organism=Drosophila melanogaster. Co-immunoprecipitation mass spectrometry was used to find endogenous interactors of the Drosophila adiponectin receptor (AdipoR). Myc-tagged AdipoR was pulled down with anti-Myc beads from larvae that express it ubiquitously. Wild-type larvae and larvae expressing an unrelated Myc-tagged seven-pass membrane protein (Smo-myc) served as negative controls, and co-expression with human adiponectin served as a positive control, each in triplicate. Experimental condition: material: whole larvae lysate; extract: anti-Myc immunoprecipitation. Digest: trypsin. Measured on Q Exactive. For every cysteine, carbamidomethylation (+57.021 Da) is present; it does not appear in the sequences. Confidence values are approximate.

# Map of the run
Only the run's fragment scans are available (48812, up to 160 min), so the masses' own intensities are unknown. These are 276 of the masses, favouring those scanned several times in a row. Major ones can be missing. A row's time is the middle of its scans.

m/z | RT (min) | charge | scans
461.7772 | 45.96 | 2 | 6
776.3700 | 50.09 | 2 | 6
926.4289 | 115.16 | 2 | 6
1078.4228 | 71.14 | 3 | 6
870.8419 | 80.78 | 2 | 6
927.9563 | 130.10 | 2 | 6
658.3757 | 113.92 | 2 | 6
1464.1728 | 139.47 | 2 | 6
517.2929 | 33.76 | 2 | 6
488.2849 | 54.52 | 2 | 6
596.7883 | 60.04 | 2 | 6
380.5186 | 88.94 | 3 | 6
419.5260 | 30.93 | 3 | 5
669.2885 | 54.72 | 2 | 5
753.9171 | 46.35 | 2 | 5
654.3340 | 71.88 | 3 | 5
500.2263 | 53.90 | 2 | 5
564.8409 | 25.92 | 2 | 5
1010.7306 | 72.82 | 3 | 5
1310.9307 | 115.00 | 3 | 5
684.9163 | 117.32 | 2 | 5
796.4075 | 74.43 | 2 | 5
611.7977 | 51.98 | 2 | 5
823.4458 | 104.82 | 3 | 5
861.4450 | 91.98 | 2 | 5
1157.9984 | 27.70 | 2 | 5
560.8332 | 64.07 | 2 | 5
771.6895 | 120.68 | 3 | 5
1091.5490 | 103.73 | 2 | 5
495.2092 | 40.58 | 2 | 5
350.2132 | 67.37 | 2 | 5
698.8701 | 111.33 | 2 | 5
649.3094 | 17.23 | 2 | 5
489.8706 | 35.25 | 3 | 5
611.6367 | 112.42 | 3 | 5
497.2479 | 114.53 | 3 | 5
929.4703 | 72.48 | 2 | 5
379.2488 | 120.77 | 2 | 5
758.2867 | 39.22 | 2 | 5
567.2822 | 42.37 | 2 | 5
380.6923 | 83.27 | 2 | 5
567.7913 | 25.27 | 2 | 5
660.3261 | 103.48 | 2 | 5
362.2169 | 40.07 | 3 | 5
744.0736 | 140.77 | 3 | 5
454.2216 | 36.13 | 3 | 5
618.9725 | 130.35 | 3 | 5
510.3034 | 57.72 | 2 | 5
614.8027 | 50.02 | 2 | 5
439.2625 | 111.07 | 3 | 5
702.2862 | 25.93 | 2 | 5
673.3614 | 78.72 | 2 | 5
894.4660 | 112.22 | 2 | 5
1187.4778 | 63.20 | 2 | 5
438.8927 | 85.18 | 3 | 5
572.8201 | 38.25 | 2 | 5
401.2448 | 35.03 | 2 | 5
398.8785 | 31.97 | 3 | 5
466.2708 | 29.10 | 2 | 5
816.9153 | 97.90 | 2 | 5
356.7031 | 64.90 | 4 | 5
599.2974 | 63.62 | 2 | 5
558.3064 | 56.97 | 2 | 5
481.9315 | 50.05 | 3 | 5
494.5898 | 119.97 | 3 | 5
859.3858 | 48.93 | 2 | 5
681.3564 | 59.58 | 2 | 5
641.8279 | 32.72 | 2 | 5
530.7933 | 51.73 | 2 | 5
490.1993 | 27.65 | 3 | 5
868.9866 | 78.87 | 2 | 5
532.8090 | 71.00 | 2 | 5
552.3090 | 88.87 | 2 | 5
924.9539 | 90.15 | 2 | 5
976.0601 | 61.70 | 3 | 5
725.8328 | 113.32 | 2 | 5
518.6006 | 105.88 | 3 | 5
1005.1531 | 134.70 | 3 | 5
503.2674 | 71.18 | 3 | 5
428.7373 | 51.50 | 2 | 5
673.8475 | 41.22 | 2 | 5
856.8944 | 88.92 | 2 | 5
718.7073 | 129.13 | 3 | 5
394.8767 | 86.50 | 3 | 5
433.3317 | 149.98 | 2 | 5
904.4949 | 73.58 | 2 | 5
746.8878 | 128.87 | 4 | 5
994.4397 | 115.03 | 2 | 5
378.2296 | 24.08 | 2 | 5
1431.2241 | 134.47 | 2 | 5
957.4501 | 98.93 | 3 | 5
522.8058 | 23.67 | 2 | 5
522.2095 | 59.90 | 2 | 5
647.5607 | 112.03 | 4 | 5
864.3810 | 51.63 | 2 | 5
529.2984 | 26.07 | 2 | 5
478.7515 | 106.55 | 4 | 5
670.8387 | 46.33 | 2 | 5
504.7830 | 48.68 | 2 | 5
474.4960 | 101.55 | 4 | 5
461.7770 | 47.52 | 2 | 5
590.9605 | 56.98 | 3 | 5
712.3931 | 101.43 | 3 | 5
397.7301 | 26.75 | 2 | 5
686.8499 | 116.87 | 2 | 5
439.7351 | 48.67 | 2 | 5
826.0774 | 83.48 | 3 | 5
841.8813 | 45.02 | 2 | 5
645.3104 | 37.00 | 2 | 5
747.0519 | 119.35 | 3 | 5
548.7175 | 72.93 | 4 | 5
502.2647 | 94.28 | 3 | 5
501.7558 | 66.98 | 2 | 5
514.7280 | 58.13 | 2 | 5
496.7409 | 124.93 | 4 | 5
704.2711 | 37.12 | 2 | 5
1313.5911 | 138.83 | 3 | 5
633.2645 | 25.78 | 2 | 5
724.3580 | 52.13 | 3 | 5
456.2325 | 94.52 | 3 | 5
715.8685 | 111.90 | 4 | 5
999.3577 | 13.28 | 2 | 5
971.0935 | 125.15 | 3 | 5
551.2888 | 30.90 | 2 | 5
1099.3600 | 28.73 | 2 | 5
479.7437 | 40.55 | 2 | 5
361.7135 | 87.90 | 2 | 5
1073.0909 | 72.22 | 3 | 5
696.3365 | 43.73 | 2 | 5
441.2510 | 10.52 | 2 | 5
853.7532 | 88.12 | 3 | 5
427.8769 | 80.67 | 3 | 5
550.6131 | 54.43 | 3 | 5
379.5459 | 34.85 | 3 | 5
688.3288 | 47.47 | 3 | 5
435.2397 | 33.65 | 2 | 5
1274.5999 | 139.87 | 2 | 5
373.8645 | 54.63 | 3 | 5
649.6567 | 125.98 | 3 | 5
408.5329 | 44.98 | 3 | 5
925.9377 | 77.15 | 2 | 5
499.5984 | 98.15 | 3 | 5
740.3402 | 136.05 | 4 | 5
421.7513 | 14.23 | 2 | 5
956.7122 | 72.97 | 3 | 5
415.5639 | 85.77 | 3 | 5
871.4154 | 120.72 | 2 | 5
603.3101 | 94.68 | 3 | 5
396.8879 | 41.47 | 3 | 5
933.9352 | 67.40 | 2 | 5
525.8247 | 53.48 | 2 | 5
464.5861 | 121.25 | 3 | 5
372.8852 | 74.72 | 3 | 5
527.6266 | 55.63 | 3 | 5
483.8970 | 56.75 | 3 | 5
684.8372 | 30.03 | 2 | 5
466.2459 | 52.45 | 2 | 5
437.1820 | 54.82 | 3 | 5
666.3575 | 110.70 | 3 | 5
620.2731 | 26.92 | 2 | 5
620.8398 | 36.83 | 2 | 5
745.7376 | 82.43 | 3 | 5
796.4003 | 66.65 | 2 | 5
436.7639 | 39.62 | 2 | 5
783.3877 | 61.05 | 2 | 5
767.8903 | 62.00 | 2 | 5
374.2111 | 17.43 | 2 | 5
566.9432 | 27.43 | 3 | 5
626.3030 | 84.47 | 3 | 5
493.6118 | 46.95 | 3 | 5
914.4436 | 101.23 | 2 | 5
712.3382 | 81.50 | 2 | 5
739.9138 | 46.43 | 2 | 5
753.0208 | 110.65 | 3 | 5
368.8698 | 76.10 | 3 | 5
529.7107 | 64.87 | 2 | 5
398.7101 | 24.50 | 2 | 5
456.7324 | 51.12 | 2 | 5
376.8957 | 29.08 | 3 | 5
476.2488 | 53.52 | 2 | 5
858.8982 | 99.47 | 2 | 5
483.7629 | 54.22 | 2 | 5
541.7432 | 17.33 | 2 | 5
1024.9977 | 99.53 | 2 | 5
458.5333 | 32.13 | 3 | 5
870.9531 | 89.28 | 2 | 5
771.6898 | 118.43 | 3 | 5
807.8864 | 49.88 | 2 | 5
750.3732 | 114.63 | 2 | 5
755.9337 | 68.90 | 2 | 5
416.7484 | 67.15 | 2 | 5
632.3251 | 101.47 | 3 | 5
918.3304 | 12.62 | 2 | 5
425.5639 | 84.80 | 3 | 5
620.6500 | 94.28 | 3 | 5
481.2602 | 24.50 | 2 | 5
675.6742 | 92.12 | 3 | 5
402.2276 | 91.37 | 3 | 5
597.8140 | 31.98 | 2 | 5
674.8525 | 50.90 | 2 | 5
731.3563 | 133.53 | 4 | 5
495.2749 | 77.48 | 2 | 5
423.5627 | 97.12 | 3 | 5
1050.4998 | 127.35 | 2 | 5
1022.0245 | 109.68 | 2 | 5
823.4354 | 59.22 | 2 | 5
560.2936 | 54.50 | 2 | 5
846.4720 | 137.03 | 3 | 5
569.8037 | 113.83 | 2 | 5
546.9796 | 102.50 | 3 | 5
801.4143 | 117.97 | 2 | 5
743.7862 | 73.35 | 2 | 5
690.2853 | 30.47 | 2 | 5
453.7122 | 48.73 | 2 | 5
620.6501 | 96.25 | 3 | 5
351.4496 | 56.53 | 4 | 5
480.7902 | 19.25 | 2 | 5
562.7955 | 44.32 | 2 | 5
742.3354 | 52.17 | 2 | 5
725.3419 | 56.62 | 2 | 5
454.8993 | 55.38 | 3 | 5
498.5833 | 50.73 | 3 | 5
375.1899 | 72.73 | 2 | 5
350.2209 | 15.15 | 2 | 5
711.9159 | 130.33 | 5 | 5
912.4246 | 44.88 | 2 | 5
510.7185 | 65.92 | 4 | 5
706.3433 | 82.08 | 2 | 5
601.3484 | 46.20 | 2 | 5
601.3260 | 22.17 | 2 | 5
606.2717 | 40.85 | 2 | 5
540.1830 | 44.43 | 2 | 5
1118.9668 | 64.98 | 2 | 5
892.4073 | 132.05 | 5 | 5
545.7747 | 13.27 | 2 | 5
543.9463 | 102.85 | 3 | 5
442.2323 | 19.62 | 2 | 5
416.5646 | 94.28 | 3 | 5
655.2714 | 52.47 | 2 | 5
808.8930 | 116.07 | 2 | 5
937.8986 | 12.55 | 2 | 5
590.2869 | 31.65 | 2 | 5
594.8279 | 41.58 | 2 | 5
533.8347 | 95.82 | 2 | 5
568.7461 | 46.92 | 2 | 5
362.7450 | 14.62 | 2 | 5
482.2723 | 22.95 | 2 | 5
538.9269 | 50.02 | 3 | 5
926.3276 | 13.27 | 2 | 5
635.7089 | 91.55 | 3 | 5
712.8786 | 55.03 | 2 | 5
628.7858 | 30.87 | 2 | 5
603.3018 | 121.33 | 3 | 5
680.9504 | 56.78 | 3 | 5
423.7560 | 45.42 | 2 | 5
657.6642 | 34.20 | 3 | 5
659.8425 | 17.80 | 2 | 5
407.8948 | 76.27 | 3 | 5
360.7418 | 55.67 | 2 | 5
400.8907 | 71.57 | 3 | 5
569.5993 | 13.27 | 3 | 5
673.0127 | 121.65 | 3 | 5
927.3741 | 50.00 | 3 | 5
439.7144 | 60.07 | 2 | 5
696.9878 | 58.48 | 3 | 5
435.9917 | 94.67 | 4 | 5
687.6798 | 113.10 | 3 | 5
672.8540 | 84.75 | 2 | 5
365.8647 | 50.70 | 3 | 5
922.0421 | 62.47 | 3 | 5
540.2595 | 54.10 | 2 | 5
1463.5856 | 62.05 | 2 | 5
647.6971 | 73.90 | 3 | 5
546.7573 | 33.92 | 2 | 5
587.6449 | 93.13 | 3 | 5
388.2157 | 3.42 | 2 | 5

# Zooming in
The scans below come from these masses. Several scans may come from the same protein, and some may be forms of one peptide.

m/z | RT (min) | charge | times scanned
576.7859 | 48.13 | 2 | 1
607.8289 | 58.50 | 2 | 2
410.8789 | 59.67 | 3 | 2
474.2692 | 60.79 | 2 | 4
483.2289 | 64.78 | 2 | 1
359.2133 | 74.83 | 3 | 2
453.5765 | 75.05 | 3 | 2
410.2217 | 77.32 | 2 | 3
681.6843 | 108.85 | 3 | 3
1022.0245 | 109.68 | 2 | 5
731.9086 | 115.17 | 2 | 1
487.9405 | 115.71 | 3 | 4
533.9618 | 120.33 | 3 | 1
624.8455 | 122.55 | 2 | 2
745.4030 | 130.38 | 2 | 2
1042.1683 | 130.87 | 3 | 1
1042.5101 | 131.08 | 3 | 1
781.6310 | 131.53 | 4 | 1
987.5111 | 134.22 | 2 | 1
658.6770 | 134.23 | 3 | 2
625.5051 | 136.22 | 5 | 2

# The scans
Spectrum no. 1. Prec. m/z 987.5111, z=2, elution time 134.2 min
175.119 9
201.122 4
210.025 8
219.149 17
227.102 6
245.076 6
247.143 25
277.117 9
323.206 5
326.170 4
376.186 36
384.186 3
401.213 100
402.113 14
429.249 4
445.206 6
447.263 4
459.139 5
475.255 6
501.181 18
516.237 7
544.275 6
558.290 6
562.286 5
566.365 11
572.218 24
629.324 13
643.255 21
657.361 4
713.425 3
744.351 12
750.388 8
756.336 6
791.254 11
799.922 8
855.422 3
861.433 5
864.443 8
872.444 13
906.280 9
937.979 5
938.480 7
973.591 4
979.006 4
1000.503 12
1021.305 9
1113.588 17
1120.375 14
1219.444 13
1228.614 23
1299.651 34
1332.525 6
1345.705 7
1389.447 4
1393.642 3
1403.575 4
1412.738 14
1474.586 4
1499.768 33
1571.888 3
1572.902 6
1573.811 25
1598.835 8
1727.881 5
Candidates, best first:
* VFEVSLADLQKDIDPER: 0.99
Source protein: Small ribosomal subunit protein eS1 (RpS3A, P55830)
Identified fragments: 175.119 -> y1, 201.122 -> int SL, 219.149 -> a2, 227.102 -> int PE, 247.143 -> b2, 277.117 -> int FE, 326.170 -> int IDP, 376.186 -> b3, 384.186 -> y3-NH3, 401.213 -> y3, 447.263 -> a4, 475.255 -> b4, 516.237 -> y4, 544.275 -> b5-H2O, 562.286 -> b5, 629.324 -> y5, 657.361 -> b6-H2O, 744.351 -> y6, 750.388 -> y13^2, 799.922 -> y14^2, 855.422 -> y7-NH3, 861.433 -> b8, 864.443 -> y15^2, 872.444 -> y7, 937.979 -> y16^2, 938.480 -> y16^2 M+1, 979.006 -> precursor-NH3^2, 1000.503 -> y8, 1113.588 -> y9, 1228.614 -> y10, 1299.651 -> y11, 1345.705 -> b12, 1412.738 -> y12, 1499.768 -> y13, 1573.811 -> b14, 1598.835 -> y14, 1727.881 -> y15

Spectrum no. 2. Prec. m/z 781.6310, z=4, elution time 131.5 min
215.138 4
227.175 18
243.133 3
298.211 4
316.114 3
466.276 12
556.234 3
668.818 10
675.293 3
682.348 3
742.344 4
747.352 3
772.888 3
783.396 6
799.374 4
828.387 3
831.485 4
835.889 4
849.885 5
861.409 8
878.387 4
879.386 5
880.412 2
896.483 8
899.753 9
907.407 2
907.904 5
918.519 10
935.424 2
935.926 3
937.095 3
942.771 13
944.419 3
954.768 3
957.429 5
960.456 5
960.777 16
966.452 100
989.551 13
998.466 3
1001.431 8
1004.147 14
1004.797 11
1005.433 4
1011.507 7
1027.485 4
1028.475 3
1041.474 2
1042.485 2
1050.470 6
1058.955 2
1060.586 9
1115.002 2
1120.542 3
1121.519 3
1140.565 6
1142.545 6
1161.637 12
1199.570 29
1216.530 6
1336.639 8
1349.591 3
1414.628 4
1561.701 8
Candidates, best first:
* LIAEDVQDRNVLCNFHGMDLTTDKYR: 0.99
Source protein: Small ribosomal subunit protein eS1 (RpS3A, P55830)
Identified fragments: 215.138 -> int LT, 227.175 -> b2, 298.211 -> b3, 316.114 -> int AED, 466.276 -> y3, 668.818 -> y11^2, 682.348 -> y5, 742.344 -> y12^2, 747.352 -> y18^3, 783.396 -> y6, 799.374 -> y13^2, 828.387 -> y20^3, 861.409 -> y21^3, 879.386 -> y14^2, 896.483 -> y7, 899.753 -> y22^3, 935.926 -> y15^2, 942.771 -> y23^3, 966.452 -> y24^3, 1004.147 -> y25^3, 1011.507 -> y8, 1042.485 -> y17^2, 1120.542 -> y18^2, 1142.545 -> y9, 1199.570 -> y10, 1336.639 -> y11

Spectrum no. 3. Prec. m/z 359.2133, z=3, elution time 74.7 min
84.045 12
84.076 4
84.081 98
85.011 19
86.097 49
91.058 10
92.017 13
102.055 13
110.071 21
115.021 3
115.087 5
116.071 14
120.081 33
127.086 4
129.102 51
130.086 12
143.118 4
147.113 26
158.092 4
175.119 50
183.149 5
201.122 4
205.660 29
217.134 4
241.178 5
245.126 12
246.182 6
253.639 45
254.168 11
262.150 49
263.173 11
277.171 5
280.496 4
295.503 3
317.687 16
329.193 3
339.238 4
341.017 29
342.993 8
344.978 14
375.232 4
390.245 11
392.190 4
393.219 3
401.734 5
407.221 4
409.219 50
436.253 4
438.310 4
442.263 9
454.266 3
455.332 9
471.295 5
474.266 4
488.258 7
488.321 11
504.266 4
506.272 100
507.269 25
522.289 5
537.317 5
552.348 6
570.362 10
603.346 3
Candidates, best first:
* KKVVDPFSR: 0.99
Source protein: Small ribosomal subunit protein eS1 (RpS3A, P55830)
Identified fragments: 84.081 -> imm(K-NH3), 120.081 -> imm(F), 129.102 -> b2^2, 158.092 -> y1-NH3, 175.119 -> y1, 245.126 -> y2-NH3, 253.639 -> y4^2, 262.150 -> y2, 277.171 -> b5-NH3^2, 339.238 -> b3-NH3, 392.190 -> y3-NH3, 409.219 -> y3, 438.310 -> b4-NH3, 442.263 -> int KVVD, 455.332 -> b4, 474.266 -> y8^2, 488.258 -> y4-H2O, 506.272 -> y4, 552.348 -> b5-H2O, 570.362 -> b5

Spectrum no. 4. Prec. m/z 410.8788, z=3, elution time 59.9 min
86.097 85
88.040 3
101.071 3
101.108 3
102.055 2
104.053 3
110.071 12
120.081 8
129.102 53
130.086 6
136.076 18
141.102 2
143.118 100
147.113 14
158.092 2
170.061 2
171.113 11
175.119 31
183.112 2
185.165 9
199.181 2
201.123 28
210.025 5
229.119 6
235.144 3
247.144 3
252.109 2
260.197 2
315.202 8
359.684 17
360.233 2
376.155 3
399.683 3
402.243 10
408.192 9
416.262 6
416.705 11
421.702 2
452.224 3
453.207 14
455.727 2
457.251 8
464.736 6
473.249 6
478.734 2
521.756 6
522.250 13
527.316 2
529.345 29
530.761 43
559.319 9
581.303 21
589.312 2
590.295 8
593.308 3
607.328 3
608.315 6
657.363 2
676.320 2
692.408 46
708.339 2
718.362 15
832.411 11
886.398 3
Candidates, best first:
* GIDINHKYDR: 0.99
Source protein: Large ribosomal subunit protein eL18 (RpL18, Q9VS34)
Identified fragments: 86.097 -> imm(L/I), 88.040 -> imm(D), 101.108 -> imm(K), 110.071 -> imm(H), 136.076 -> imm(Y), 143.118 -> a2, 158.092 -> y1-NH3, 171.113 -> b2, 175.119 -> y1, 201.123 -> int ID-CO, 229.119 -> int ID, 252.109 -> int NH, 359.684 -> y5^2, 408.192 -> y6-NH3^2, 416.705 -> y6^2, 453.207 -> y3, 464.736 -> y7-NH3^2, 473.249 -> y7^2, 521.756 -> y8-H2O^2, 522.250 -> y8-NH3^2, 530.761 -> y8^2, 581.303 -> y4, 718.362 -> y5, 832.411 -> y6

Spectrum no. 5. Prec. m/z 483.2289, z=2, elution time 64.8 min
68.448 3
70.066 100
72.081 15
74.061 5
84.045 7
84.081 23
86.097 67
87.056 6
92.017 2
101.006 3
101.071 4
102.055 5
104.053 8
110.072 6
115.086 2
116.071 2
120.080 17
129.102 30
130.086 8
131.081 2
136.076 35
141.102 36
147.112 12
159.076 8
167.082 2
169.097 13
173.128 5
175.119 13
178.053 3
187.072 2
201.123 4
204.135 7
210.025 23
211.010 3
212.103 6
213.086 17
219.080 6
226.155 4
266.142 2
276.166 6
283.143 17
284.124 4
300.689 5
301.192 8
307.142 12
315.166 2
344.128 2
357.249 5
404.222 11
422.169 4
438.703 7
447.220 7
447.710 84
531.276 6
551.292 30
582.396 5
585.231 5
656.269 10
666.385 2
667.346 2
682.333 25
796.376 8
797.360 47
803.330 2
Candidates, best first:
* APN[Deamidated]MFQTR: 0.99
Source protein: Small ribosomal subunit protein eS1 (RpS3A, P55830)
Identified fragments: 70.066 -> imm(P), 74.061 -> imm(T), 84.045 -> imm(Q-NH3), 101.071 -> imm(Q), 104.053 -> imm(M), 120.080 -> imm(F), 141.102 -> a2, 169.097 -> b2, 175.119 -> y1, 213.086 -> int PN[Deamidated], 276.166 -> y2, 284.124 -> b3, 344.128 -> int PN[Deamidated]M, 404.222 -> y3, 438.703 -> y7-H2O^2, 447.710 -> y7^2, 551.292 -> y4, 682.333 -> y5, 797.360 -> y6

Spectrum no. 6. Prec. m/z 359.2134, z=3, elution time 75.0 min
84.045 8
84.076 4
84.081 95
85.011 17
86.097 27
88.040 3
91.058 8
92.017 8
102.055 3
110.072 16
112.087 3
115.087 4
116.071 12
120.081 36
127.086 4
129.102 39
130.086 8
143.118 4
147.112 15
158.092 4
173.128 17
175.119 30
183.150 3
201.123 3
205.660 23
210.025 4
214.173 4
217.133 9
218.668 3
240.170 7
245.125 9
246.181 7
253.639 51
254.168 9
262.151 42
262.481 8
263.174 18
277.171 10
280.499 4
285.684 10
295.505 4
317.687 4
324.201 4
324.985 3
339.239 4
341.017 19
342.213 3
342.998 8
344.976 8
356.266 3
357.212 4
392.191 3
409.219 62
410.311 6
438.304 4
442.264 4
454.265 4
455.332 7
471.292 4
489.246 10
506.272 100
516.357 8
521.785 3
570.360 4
The same precursor as scan 3 and at about the same time. Recurring here: that scan's b2^2, b4, b5, y1, y2, y3, y4 and y4^2.
Candidates, best first:
* KKVVDPFSR: 0.99
Source protein: Small ribosomal subunit protein eS1 (RpS3A, P55830)
Identified fragments: 84.081 -> imm(K-NH3), 88.040 -> imm(D), 112.087 -> imm(R-NH3), 120.081 -> imm(F), 129.102 -> b2^2, 158.092 -> y1-NH3, 175.119 -> y1, 240.170 -> b2-NH3, 245.125 -> y2-NH3, 253.639 -> y4^2, 262.151 -> y2, 277.171 -> b5-NH3^2, 285.684 -> b5^2, 339.239 -> b3-NH3, 356.266 -> b3, 392.191 -> y3-NH3, 409.219 -> y3, 438.304 -> b4-NH3, 442.264 -> int KVVD, 455.332 -> b4, 489.246 -> y4-NH3, 506.272 -> y4, 570.360 -> b5

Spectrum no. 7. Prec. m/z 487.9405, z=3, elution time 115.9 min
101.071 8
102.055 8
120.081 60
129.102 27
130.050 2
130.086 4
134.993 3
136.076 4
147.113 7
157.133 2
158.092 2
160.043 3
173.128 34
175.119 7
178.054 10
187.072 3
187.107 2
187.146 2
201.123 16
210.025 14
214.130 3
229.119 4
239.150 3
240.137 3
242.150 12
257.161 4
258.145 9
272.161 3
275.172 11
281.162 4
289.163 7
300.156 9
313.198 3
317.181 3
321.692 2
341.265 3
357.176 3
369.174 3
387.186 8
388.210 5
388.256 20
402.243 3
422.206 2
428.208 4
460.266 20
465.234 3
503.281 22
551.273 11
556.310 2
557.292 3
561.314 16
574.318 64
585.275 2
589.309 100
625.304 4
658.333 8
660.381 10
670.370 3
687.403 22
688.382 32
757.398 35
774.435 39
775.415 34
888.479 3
Candidates, best first:
* GRVFEVSLADLQK: 0.99
Source protein: Small ribosomal subunit protein eS1 (RpS3A, P55830)
Identified fragments: 101.071 -> imm(Q), 102.055 -> imm(E), 120.081 -> imm(F), 129.102 -> y1-H2O, 130.086 -> y1-NH3, 147.113 -> y1, 173.128 -> int SL-CO, 187.072 -> int AD, 187.107 -> int VS, 201.123 -> int SL, 214.130 -> b2, 229.119 -> int EV, 242.150 -> int LQ, 257.161 -> y2-H2O, 258.145 -> y2-NH3, 272.161 -> int SLA, 275.172 -> y2, 300.156 -> int LAD, 313.198 -> b3, 357.176 -> int DLQ, 387.186 -> int SLAD, 388.210 -> b7^2, 388.256 -> y3, 460.266 -> b4, 503.281 -> y4, 556.310 -> y5-H2O, 557.292 -> y5-NH3, 561.314 -> a5, 574.318 -> y5, 589.309 -> b5, 660.381 -> a6, 670.370 -> b6-H2O, 687.403 -> y6, 688.382 -> b6, 757.398 -> b7-H2O, 774.435 -> y7, 775.415 -> b7

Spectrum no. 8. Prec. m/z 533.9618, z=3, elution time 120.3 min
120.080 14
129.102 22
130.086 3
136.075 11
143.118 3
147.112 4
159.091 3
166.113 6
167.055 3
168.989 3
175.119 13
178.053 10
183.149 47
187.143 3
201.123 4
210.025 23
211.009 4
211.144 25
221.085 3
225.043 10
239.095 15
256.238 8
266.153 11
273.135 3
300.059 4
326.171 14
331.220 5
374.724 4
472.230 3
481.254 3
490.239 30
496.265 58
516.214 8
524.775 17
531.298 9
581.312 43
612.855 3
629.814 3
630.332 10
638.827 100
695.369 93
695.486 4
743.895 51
Candidates, best first:
* LPLDLSTLTDAERR: 0.99
Source protein: Large ribosomal subunit protein mL55 (mRpL55, Q9VE04)
Identified fragments: 166.113 -> y2^2, 175.119 -> y1, 183.149 -> a2, 201.123 -> int LS, 211.144 -> b2, 266.153 -> y4^2, 326.171 -> int PLD, 331.220 -> y2, 481.254 -> y8^2, 496.265 -> y13^3, 524.775 -> y9^2, 531.298 -> y4, 581.312 -> y10^2, 638.827 -> y11^2, 695.369 -> y12^2, 743.895 -> y13^2

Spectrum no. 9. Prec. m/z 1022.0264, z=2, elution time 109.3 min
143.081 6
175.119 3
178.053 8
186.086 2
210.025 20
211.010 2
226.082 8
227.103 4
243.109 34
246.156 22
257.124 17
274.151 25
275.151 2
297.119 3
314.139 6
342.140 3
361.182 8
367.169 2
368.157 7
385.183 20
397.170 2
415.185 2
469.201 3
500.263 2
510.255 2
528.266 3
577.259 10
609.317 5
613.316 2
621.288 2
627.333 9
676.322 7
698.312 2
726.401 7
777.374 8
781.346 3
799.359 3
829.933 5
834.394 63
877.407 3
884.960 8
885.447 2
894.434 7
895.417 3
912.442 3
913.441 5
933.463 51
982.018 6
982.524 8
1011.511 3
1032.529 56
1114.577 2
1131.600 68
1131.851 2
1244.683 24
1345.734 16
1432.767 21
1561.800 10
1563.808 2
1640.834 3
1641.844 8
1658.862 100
Candidates, best first:
* AANQPESTIVVVGTVTDDAR: 0.99
Source protein: Large ribosomal subunit protein eL18 (RpL18, Q9VS34)
Identified fragments: 143.081 -> b2, 175.119 -> y1, 186.086 -> int AN, 227.103 -> int PE, 243.109 -> int NQ, 246.156 -> y2, 257.124 -> b3, 361.182 -> y3, 367.169 -> b4-H2O, 368.157 -> b4-NH3, 385.183 -> b4, 415.185 -> int PEST, 469.201 -> int NQPE, 528.266 -> int PESTI, 577.259 -> y5, 627.333 -> int PESTIV, 676.322 -> y6, 698.312 -> b7, 777.374 -> y7, 781.346 -> b8-H2O, 799.359 -> b8, 829.933 -> y16^2, 834.394 -> y8, 884.960 -> y17-H2O^2, 885.447 -> y17-NH3^2, 894.434 -> b9-H2O, 895.417 -> b9-NH3, 912.442 -> b9, 933.463 -> y9, 1011.511 -> b10, 1032.529 -> y10, 1114.577 -> y11-NH3, 1131.600 -> y11, 1244.683 -> y12, 1345.734 -> y13, 1432.767 -> y14, 1561.800 -> y15, 1640.834 -> y16-H2O, 1641.844 -> y16-NH3, 1658.862 -> y16

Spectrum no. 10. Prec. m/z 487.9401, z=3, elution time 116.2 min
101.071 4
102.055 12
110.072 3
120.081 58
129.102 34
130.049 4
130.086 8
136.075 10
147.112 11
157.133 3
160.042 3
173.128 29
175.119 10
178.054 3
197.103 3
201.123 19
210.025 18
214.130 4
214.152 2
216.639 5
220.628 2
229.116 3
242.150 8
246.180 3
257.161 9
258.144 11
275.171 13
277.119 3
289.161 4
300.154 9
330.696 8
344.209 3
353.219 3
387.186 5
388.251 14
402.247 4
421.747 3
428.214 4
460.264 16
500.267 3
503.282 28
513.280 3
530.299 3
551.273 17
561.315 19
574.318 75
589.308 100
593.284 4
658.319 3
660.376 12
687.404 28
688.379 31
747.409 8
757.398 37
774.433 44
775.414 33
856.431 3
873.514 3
The same precursor as scan 7 and at about the same time. Shared peaks include that scan's b7, y1, y2, y3, y4, y5, y6 and y7.
Candidates, best first:
* GRVFEVSLADLQK: 0.99
Source protein: Small ribosomal subunit protein eS1 (RpS3A, P55830)
Identified fragments: 101.071 -> imm(Q), 102.055 -> imm(E), 120.081 -> imm(F), 129.102 -> y1-H2O, 130.086 -> y1-NH3, 147.112 -> y1, 173.128 -> int SL-CO, 197.103 -> b2-NH3, 201.123 -> int SL, 214.130 -> b2, 229.116 -> int EV, 242.150 -> int LQ, 257.161 -> y2-H2O, 258.144 -> y2-NH3, 275.171 -> y2, 277.119 -> int FE, 300.154 -> int LAD, 344.209 -> y6^2, 387.186 -> int SLAD, 388.251 -> y3, 428.214 -> int ADLQ, 460.264 -> b4, 503.282 -> y4, 561.315 -> a5, 574.318 -> y5, 589.308 -> b5, 687.404 -> y6, 688.379 -> b6, 747.409 -> a7, 757.398 -> b7-H2O, 774.433 -> y7, 775.414 -> b7, 873.514 -> y8

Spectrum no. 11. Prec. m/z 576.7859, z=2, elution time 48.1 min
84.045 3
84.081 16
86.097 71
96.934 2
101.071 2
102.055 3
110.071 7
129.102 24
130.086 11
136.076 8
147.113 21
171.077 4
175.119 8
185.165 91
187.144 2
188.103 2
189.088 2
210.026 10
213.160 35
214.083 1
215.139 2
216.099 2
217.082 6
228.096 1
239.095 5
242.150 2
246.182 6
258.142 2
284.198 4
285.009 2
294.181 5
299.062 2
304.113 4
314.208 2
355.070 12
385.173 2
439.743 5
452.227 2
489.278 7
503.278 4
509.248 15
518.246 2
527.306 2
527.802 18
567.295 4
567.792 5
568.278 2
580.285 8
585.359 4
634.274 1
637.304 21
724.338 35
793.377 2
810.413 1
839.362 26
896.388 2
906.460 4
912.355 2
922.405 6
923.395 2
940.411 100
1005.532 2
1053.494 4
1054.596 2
Candidates, best first:
* VITDSGAGGGYR: 0.99
Source protein: MIP10548p (CG15597-RA, C4XVF6)
Identified fragments: 86.097 -> imm(L/I), 136.076 -> imm(Y), 175.119 -> y1, 185.165 -> a2, 187.144 -> int IT-CO, 189.088 -> int TD-CO, 213.160 -> b2, 215.139 -> int IT, 216.099 -> int SGA, 217.082 -> int TD, 304.113 -> int TDS, 314.208 -> b3, 452.227 -> y4, 509.248 -> y5, 518.246 -> y11-H2O^2, 568.278 -> precursor-NH3^2, 580.285 -> y6, 637.304 -> y7, 724.338 -> y8, 839.362 -> y9, 922.405 -> y10-H2O, 923.395 -> y10-NH3, 940.411 -> y10, 1053.494 -> y11

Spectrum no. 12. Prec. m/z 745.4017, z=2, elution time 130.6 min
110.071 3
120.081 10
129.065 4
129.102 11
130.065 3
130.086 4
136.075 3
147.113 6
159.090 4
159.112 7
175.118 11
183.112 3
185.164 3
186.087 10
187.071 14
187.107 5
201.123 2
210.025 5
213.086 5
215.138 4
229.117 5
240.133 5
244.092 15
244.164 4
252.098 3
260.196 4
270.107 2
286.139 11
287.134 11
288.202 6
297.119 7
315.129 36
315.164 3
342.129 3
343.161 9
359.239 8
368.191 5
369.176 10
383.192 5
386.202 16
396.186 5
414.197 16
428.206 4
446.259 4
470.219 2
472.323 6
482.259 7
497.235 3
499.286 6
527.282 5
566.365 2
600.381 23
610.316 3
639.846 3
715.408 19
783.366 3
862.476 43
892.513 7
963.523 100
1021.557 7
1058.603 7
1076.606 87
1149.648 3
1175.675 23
Candidates, best first:
* AGGEVLTFDQLALR: 0.99
Source protein: Large ribosomal subunit protein eL18 (RpL18, Q9VS34)
Identified fragments: 120.081 -> imm(F), 129.065 -> b2, 175.118 -> y1, 186.087 -> b3, 187.071 -> int GE, 201.123 -> int EV-CO, 215.138 -> int LT, 229.117 -> int EV, 244.092 -> int DQ, 286.139 -> int GEV, 287.134 -> a4, 288.202 -> y2, 297.119 -> b4-H2O, 315.129 -> b4, 343.161 -> int GGEV, 359.239 -> y3, 386.202 -> a5, 396.186 -> b5-H2O, 414.197 -> b5, 472.323 -> y4, 499.286 -> a6, 527.282 -> b6, 600.381 -> y5, 610.316 -> b7-H2O, 715.408 -> y6, 862.476 -> y7, 963.523 -> y8, 1058.603 -> y9-H2O, 1076.606 -> y9, 1175.675 -> y10

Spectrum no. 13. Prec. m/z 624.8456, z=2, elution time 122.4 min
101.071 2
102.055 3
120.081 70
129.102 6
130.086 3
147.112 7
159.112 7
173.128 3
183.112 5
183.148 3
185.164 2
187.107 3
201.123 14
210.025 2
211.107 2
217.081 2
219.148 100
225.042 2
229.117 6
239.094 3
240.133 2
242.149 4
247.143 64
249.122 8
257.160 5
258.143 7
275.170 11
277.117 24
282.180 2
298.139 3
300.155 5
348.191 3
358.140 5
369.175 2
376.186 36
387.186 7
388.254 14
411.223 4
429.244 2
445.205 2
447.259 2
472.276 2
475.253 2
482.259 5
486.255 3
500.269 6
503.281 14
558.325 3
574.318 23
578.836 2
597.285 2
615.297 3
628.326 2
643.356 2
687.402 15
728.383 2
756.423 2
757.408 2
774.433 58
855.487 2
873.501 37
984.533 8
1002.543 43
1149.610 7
Compared with scan 10, this peptide measures about 213.12 Da lighter. Recurring here: scan 10's y1, y2, y3, y4, y5, y6, y7 and y8. Moved by the same mass: that scan's b4 to 247.143 (b2 here), b5 to 376.186 (b3 here), b6 to 475.253 (b4 here).
Candidates, best first:
* VFEVSLADLQK: 0.99
Source protein: Small ribosomal subunit protein eS1 (RpS3A, P55830)
Identified fragments: 101.071 -> imm(Q), 102.055 -> imm(E), 120.081 -> imm(F), 129.102 -> y1-H2O, 130.086 -> y1-NH3, 147.112 -> y1, 159.112 -> int VS-CO, 173.128 -> int SL-CO, 183.112 -> int SL-H2O, 187.107 -> int VS, 201.123 -> int SL, 211.107 -> int EV-H2O, 219.148 -> a2, 229.117 -> int EV, 242.149 -> int LQ, 247.143 -> b2, 249.122 -> int FE-CO, 257.160 -> y2-H2O, 258.143 -> y2-NH3, 275.170 -> y2, 277.117 -> int FE, 300.155 -> int LAD, 348.191 -> a3, 376.186 -> b3, 387.186 -> int SLAD, 388.254 -> y3, 447.259 -> a4, 475.253 -> b4, 486.255 -> y4-NH3, 503.281 -> y4, 574.318 -> y5, 687.402 -> y6, 756.423 -> y7-H2O, 757.408 -> y7-NH3, 774.433 -> y7, 855.487 -> y8-H2O, 873.501 -> y8, 984.533 -> y9-H2O, 1002.543 -> y9, 1149.610 -> y10

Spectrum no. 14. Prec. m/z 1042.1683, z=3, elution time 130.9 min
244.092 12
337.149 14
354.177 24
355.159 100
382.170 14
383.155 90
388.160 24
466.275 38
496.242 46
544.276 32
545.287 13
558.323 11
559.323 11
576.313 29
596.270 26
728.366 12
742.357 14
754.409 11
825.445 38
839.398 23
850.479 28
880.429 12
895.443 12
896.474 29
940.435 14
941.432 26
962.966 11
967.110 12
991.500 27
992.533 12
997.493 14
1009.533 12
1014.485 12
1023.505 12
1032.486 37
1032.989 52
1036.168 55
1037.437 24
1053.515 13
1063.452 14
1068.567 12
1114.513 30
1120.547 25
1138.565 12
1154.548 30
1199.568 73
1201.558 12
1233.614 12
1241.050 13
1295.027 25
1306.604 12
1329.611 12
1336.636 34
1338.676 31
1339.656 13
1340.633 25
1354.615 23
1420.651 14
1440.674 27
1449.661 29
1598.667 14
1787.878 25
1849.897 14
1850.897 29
Candidates, best first:
* LIAEDVQDRNVLCNFHGMDLTTDKYR picked at isotope +1: 0.85
Source protein: Small ribosomal subunit protein eS1 (RpS3A, P55830)
Identified fragments: 466.275 -> y3, 742.357 -> y12^2, 896.474 -> y7, 962.966 -> b16^2, 991.500 -> b17^2, 1023.505 -> b9-NH3, 1036.168 -> precursor-NH3^3, 1114.513 -> b19^2, 1120.547 -> y18^2, 1199.568 -> y10, 1329.611 -> b23^2, 1336.636 -> y11, 1340.633 -> y22-NH3^2, 1440.674 -> y24-NH3^2, 1787.878 -> b15

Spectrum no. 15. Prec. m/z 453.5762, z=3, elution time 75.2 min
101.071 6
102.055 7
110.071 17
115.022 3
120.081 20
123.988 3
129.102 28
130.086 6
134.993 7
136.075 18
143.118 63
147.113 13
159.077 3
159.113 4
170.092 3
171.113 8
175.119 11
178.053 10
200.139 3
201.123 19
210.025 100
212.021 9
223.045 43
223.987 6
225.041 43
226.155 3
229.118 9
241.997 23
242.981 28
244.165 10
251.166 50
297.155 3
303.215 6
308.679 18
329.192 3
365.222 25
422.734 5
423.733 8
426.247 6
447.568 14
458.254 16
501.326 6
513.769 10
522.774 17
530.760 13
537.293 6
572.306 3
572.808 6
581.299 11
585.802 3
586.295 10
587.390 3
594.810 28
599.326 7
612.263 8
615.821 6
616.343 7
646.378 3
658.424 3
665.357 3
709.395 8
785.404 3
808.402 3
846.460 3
Compared with scan 4, the neutral mass is about 128.09 Da heavier. The peaks in common include scan 4's b2. Shifted by that mass, divided by the ion's charge: scan 4's y1 to 303.215 (y2 here), y3 to 581.299 (y4 here), y4 to 709.395 (y5 here), y5 to 846.460 (y6 here), y5^2 to 423.733 (y6^2 here).
Candidates, best first:
* GIDINHKYDRK: 0.99
Source protein: Large ribosomal subunit protein eL18 (RpL18, Q9VS34)
Identified fragments: 110.071 -> imm(H), 129.102 -> y1-H2O, 130.086 -> y1-NH3, 136.075 -> imm(Y), 143.118 -> a2, 147.113 -> y1, 171.113 -> b2, 303.215 -> y2, 423.733 -> y6^2, 537.293 -> y8^2, 581.299 -> y4, 585.802 -> y9-H2O^2, 586.295 -> y9-NH3^2, 594.810 -> y9^2, 709.395 -> y5, 846.460 -> y6

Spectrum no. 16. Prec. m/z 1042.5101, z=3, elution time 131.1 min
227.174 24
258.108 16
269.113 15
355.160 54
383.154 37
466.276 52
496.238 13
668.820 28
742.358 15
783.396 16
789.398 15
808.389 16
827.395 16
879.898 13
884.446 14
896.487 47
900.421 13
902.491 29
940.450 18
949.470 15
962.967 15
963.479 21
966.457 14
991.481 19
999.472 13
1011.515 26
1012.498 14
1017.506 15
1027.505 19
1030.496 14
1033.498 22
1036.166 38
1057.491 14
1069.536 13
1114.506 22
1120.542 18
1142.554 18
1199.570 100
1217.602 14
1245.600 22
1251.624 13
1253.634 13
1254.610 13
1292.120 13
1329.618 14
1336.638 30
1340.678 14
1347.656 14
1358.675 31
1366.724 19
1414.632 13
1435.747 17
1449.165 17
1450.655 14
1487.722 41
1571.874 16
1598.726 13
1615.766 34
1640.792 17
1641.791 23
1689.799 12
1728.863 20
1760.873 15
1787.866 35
Candidates, best first:
* LIAEDVQDRNVLCNFHGMDLTTDKYR picked at isotope +2: 0.90
Source protein: Small ribosomal subunit protein eS1 (RpS3A, P55830)
Identified fragments: 227.174 -> b2, 466.276 -> y3, 668.820 -> y11^2, 742.358 -> y12^2, 783.396 -> y6, 884.446 -> b8, 896.487 -> y7, 962.967 -> b16^2, 991.481 -> b17^2, 1011.515 -> y8, 1033.498 -> y17-H2O^2, 1036.166 -> precursor-NH3^3, 1114.506 -> b19^2, 1120.542 -> y18^2, 1142.554 -> y9, 1199.570 -> y10, 1253.634 -> b11, 1329.618 -> b23^2, 1336.638 -> y11, 1366.724 -> b12, 1449.165 -> y24^2, 1640.792 -> b14, 1641.791 -> b14 M+1, 1787.866 -> b15

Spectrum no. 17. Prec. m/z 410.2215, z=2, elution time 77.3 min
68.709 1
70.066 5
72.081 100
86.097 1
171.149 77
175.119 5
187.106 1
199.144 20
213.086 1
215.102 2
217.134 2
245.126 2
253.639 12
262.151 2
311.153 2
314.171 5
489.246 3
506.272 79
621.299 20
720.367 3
Against scan 3, the neutral mass is about 256.19 Da lighter. Recurring here: that scan's y1, y2, y4 and y4^2. Shifted by that mass: scan 3's b4 to 199.144 (b2 here), b5 to 314.171 (b3 here).
Candidates, best first:
* VVDPFSR: 0.99
Source protein: Small ribosomal subunit protein eS1 (RpS3A, P55830)
Identified fragments: 70.066 -> imm(P), 72.081 -> imm(V), 171.149 -> a2, 175.119 -> y1, 187.106 -> int VD-CO, 199.144 -> b2, 213.086 -> int DP, 215.102 -> int VD, 245.126 -> y2-NH3, 253.639 -> y4^2, 262.151 -> y2, 311.153 -> y5^2, 314.171 -> b3, 489.246 -> y4-NH3, 506.272 -> y4, 621.299 -> y5, 720.367 -> y6

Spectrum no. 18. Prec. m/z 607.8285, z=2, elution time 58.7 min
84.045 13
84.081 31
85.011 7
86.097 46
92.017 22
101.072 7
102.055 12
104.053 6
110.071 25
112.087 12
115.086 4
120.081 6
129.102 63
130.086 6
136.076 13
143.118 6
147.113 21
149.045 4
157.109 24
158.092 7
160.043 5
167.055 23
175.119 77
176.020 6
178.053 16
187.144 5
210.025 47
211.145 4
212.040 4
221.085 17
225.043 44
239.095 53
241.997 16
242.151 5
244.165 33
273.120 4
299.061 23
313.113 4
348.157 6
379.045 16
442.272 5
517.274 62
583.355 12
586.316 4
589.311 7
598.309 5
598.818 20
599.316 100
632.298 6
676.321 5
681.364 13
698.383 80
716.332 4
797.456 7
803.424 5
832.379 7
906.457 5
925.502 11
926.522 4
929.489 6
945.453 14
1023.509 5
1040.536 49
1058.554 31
Candidates, best first:
* RLIAEDVQDR: 0.99
Source protein: Small ribosomal subunit protein eS1 (RpS3A, P55830)
Identified fragments: 84.045 -> imm(E-H2O), 86.097 -> imm(L/I), 101.072 -> imm(Q), 102.055 -> imm(E), 112.087 -> imm(R-NH3), 157.109 -> y1-H2O, 158.092 -> y1-NH3, 175.119 -> y1, 273.120 -> y2-NH3, 517.274 -> y4, 583.355 -> b5, 598.818 -> precursor-H2O^2, 599.316 -> precursor-NH3^2, 632.298 -> y5, 681.364 -> b6-NH3, 698.383 -> b6, 797.456 -> b7, 832.379 -> y7, 925.502 -> b8, 945.453 -> y8, 1023.509 -> b9-NH3, 1040.536 -> b9, 1058.554 -> y9

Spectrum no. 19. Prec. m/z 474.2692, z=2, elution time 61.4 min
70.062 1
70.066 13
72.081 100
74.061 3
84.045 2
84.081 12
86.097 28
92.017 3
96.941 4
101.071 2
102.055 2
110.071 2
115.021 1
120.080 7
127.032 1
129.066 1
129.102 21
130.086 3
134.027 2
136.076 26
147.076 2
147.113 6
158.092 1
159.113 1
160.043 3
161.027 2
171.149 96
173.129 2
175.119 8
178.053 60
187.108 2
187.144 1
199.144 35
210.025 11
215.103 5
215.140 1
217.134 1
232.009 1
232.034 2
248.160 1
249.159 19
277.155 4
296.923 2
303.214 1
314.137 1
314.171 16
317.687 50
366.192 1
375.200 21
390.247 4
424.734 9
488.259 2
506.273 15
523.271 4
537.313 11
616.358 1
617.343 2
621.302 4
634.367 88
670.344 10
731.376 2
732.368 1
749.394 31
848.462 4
Against scan 17, the neutral mass is about 128.10 Da heavier. Shared peaks include that scan's b2 and b3. Moved by the same mass, divided by the ion's charge: that scan's y1 to 303.214 (y2 here), y2 to 390.247 (y3 here), y4 to 634.367 (y5 here), y4^2 to 317.687 (y5^2 here), y5 to 749.394 (y6 here).
Candidates, best first:
* VVDPFSRK: 0.99
Source protein: Small ribosomal subunit protein eS1 (RpS3A, P55830)
Identified fragments: 70.066 -> imm(P), 72.081 -> imm(V), 84.081 -> imm(K-NH3), 120.080 -> imm(F), 129.102 -> y1-H2O, 130.086 -> y1-NH3, 147.113 -> y1, 171.149 -> a2, 187.108 -> int VD-CO, 199.144 -> b2, 215.103 -> int VD, 303.214 -> y2, 314.171 -> b3, 317.687 -> y5^2, 366.192 -> y6-H2O^2, 375.200 -> y6^2, 390.247 -> y3, 424.734 -> y7^2, 488.259 -> int PFSR, 537.313 -> y4, 616.358 -> y5-H2O, 617.343 -> y5-NH3, 634.367 -> y5, 732.368 -> y6-NH3, 749.394 -> y6, 848.462 -> y7

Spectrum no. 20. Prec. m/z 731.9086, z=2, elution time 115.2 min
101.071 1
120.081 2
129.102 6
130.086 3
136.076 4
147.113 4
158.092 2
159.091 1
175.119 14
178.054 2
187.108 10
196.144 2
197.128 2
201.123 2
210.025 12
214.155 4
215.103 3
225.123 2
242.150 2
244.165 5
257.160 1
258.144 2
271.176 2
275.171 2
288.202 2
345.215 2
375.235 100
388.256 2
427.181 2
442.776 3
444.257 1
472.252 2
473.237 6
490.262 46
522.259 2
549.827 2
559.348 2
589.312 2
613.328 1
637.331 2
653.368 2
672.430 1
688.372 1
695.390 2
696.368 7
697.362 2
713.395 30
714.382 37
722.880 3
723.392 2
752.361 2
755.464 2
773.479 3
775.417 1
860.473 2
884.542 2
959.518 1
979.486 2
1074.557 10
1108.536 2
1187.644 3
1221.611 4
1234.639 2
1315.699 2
Candidates, best first:
* GRVFEVSLADLQK picked at isotope +1: 0.90
Source protein: Small ribosomal subunit protein eS1 (RpS3A, P55830)
Identified fragments: 101.071 -> imm(Q), 120.081 -> imm(F), 129.102 -> y1-H2O, 130.086 -> y1-NH3, 147.113 -> y1, 257.160 -> y2-H2O, 258.144 -> y2-NH3, 275.171 -> y2, 388.256 -> y3, 589.312 -> b5, 688.372 -> b6, 775.417 -> b7, 959.518 -> b9, 1074.557 -> b10, 1187.644 -> b11, 1315.699 -> b12

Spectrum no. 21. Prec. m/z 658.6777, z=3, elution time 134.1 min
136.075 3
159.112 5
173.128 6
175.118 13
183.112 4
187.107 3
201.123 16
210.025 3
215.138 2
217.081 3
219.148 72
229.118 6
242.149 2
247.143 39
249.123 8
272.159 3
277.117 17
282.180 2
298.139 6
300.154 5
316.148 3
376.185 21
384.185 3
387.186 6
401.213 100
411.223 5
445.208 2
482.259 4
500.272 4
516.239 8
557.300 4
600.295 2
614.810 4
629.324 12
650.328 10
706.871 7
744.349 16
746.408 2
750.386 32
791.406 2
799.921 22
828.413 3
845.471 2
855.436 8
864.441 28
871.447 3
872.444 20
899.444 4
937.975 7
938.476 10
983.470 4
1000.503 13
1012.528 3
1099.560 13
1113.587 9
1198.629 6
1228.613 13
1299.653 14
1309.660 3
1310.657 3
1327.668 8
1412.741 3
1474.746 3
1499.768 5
The same neutral mass as scan 1, at another charge and at about the same time. Shared peaks include scan 1's y10, y11, y12, y13, y13^2, y14^2, y15^2 and y16^2.
Candidates, best first:
* VFEVSLADLQKDIDPER: 0.99
Source protein: Small ribosomal subunit protein eS1 (RpS3A, P55830)
Identified fragments: 159.112 -> int VS-CO, 173.128 -> int SL-CO, 175.118 -> y1, 183.112 -> int SL-H2O, 187.107 -> int VS, 201.123 -> int SL, 219.148 -> a2, 229.118 -> int EV, 242.149 -> int LQ, 247.143 -> b2, 249.123 -> int FE-CO, 272.159 -> int SLA, 277.117 -> int FE, 298.139 -> int EVS-H2O, 300.154 -> int LAD, 316.148 -> int EVS, 376.185 -> b3, 384.185 -> y3-NH3, 387.186 -> int SLAD, 401.213 -> y3, 516.239 -> y4, 557.300 -> y9^2, 614.810 -> y10^2, 629.324 -> y5, 650.328 -> y11^2, 706.871 -> y12^2, 744.349 -> y6, 746.408 -> b7, 750.386 -> y13^2, 791.406 -> y14-NH3^2, 799.921 -> y14^2, 864.441 -> y15^2, 872.444 -> y7, 937.975 -> y16^2, 938.476 -> y16^2 M+1, 983.470 -> y8-NH3, 1000.503 -> y8, 1113.587 -> y9, 1228.613 -> y10, 1299.653 -> y11, 1412.741 -> y12, 1499.768 -> y13

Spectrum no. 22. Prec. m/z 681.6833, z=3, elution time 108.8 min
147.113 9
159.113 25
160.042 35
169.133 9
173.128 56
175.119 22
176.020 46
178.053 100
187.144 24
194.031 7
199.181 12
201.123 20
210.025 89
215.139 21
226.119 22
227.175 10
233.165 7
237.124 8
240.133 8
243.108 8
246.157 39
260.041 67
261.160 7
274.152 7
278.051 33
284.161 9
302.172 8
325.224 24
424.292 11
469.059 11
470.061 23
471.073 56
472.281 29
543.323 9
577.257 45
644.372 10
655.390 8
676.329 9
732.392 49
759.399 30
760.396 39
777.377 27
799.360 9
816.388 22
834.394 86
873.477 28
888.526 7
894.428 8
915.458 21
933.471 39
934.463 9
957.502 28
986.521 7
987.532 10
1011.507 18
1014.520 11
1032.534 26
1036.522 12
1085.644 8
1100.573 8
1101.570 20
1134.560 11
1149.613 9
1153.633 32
The same neutral mass as scan 9, at another charge and at about the same time. Shared peaks include that scan's y1, y2, y5, y6, y7, y8, y9 and y10.
Candidates, best first:
* AANQPESTIVVVGTVTDDAR: 0.99
Source protein: Large ribosomal subunit protein eL18 (RpL18, Q9VS34)
Identified fragments: 175.119 -> y1, 246.157 -> y2, 284.161 -> int STI-H2O, 302.172 -> int STI, 577.257 -> y5, 676.329 -> y6, 777.377 -> y7, 799.360 -> b8, 816.388 -> y8-H2O, 834.394 -> y8, 894.428 -> b9-H2O, 915.458 -> y9-H2O, 933.471 -> y9, 986.521 -> y19^2, 1011.507 -> b10, 1014.520 -> y10-H2O, 1032.534 -> y10
Probably co-isolated: LFNNLDTASPLR [z=2] - 261.160 -> b2, 543.323 -> y5, 644.372 -> y6, 759.399 -> y7, 1100.573 -> y10

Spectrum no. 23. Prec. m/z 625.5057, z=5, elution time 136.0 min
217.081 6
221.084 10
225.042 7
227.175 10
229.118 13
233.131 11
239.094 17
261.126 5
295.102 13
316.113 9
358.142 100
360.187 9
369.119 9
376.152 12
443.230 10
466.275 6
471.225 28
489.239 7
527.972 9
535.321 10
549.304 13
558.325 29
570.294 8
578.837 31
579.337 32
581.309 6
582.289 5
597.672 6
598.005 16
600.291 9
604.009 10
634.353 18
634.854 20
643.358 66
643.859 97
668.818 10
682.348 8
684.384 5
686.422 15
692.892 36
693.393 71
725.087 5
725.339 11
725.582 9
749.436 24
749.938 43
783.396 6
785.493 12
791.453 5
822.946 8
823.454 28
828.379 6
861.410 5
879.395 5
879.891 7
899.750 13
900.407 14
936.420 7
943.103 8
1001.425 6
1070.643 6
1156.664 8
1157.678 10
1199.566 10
The same neutral mass as scan 2, in a different charge state, but 4 min later. The peaks in common include scan 2's y5, y6, y10, y11^2, y14^2, y20^3, y21^3 and y22^3.
Candidates, best first:
* LIAEDVQDRNVLCNFHGMDLTTDKYR: 0.90
Source protein: Small ribosomal subunit protein eS1 (RpS3A, P55830)
Identified fragments: 227.175 -> b2, 466.275 -> y3, 600.291 -> y10^2, 668.818 -> y11^2, 682.348 -> y5, 783.396 -> y6, 828.379 -> y20^3, 861.410 -> y21^3, 879.395 -> y14^2, 879.891 -> y14^2 M+1, 899.750 -> y22^3, 1199.566 -> y10

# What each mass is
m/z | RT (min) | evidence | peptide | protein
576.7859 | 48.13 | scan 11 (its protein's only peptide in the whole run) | VITDSGAGGGYR | MIP10548p (C4XVF6) (rests on one peptide)
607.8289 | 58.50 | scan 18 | RLIAEDVQDR | RpS3A
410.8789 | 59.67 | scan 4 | GIDINHKYDR | RpL18
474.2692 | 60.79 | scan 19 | VVDPFSRK | RpS3A
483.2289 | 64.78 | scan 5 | APN[Deamidated]MFQTR | RpS3A
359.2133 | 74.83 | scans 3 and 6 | KKVVDPFSR | RpS3A
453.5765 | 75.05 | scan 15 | GIDINHKYDRK | RpL18
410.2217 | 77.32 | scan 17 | VVDPFSR | RpS3A
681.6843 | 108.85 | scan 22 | AANQPESTIVVVGTVTDDAR | RpL18
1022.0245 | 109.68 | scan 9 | AANQPESTIVVVGTVTDDAR | RpL18
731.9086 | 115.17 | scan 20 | GRVFEVSLADLQK picked at isotope +1 | RpS3A
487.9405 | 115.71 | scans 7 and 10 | GRVFEVSLADLQK | RpS3A
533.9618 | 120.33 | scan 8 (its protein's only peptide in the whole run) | LPLDLSTLTDAERR | mRpL55 (rests on one peptide)
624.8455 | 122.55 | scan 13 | VFEVSLADLQK | RpS3A
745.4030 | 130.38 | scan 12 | AGGEVLTFDQLALR | RpL18
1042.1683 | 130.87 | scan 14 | LIAEDVQDRNVLCNFHGMDLTTDKYR picked at isotope +1 | RpS3A
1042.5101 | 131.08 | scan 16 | LIAEDVQDRNVLCNFHGMDLTTDKYR picked at isotope +2 | RpS3A
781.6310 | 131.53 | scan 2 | LIAEDVQDRNVLCNFHGMDLTTDKYR | RpS3A
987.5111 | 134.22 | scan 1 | VFEVSLADLQKDIDPER | RpS3A
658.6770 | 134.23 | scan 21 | VFEVSLADLQKDIDPER | RpS3A
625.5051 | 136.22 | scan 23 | LIAEDVQDRNVLCNFHGMDLTTDKYR | RpS3A

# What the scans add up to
- Scans 1, 2, 3, 5, 6, 7, 10, 13, 14, 16, 17, 18, 19, 20, 21 and 23: 9 peptides of Small ribosomal subunit protein eS1 (RpS3A, P55830). These scans cover residues 19-28, 35-42, 64-82 and 88-114 of its 268 residues.
- Scans 4, 9, 12, 15 and 22: 4 peptides of Large ribosomal subunit protein eL18 (RpL18, Q9VS34). These scans cover residues 2-12, 72-91 and 116-129 of its 188 residues.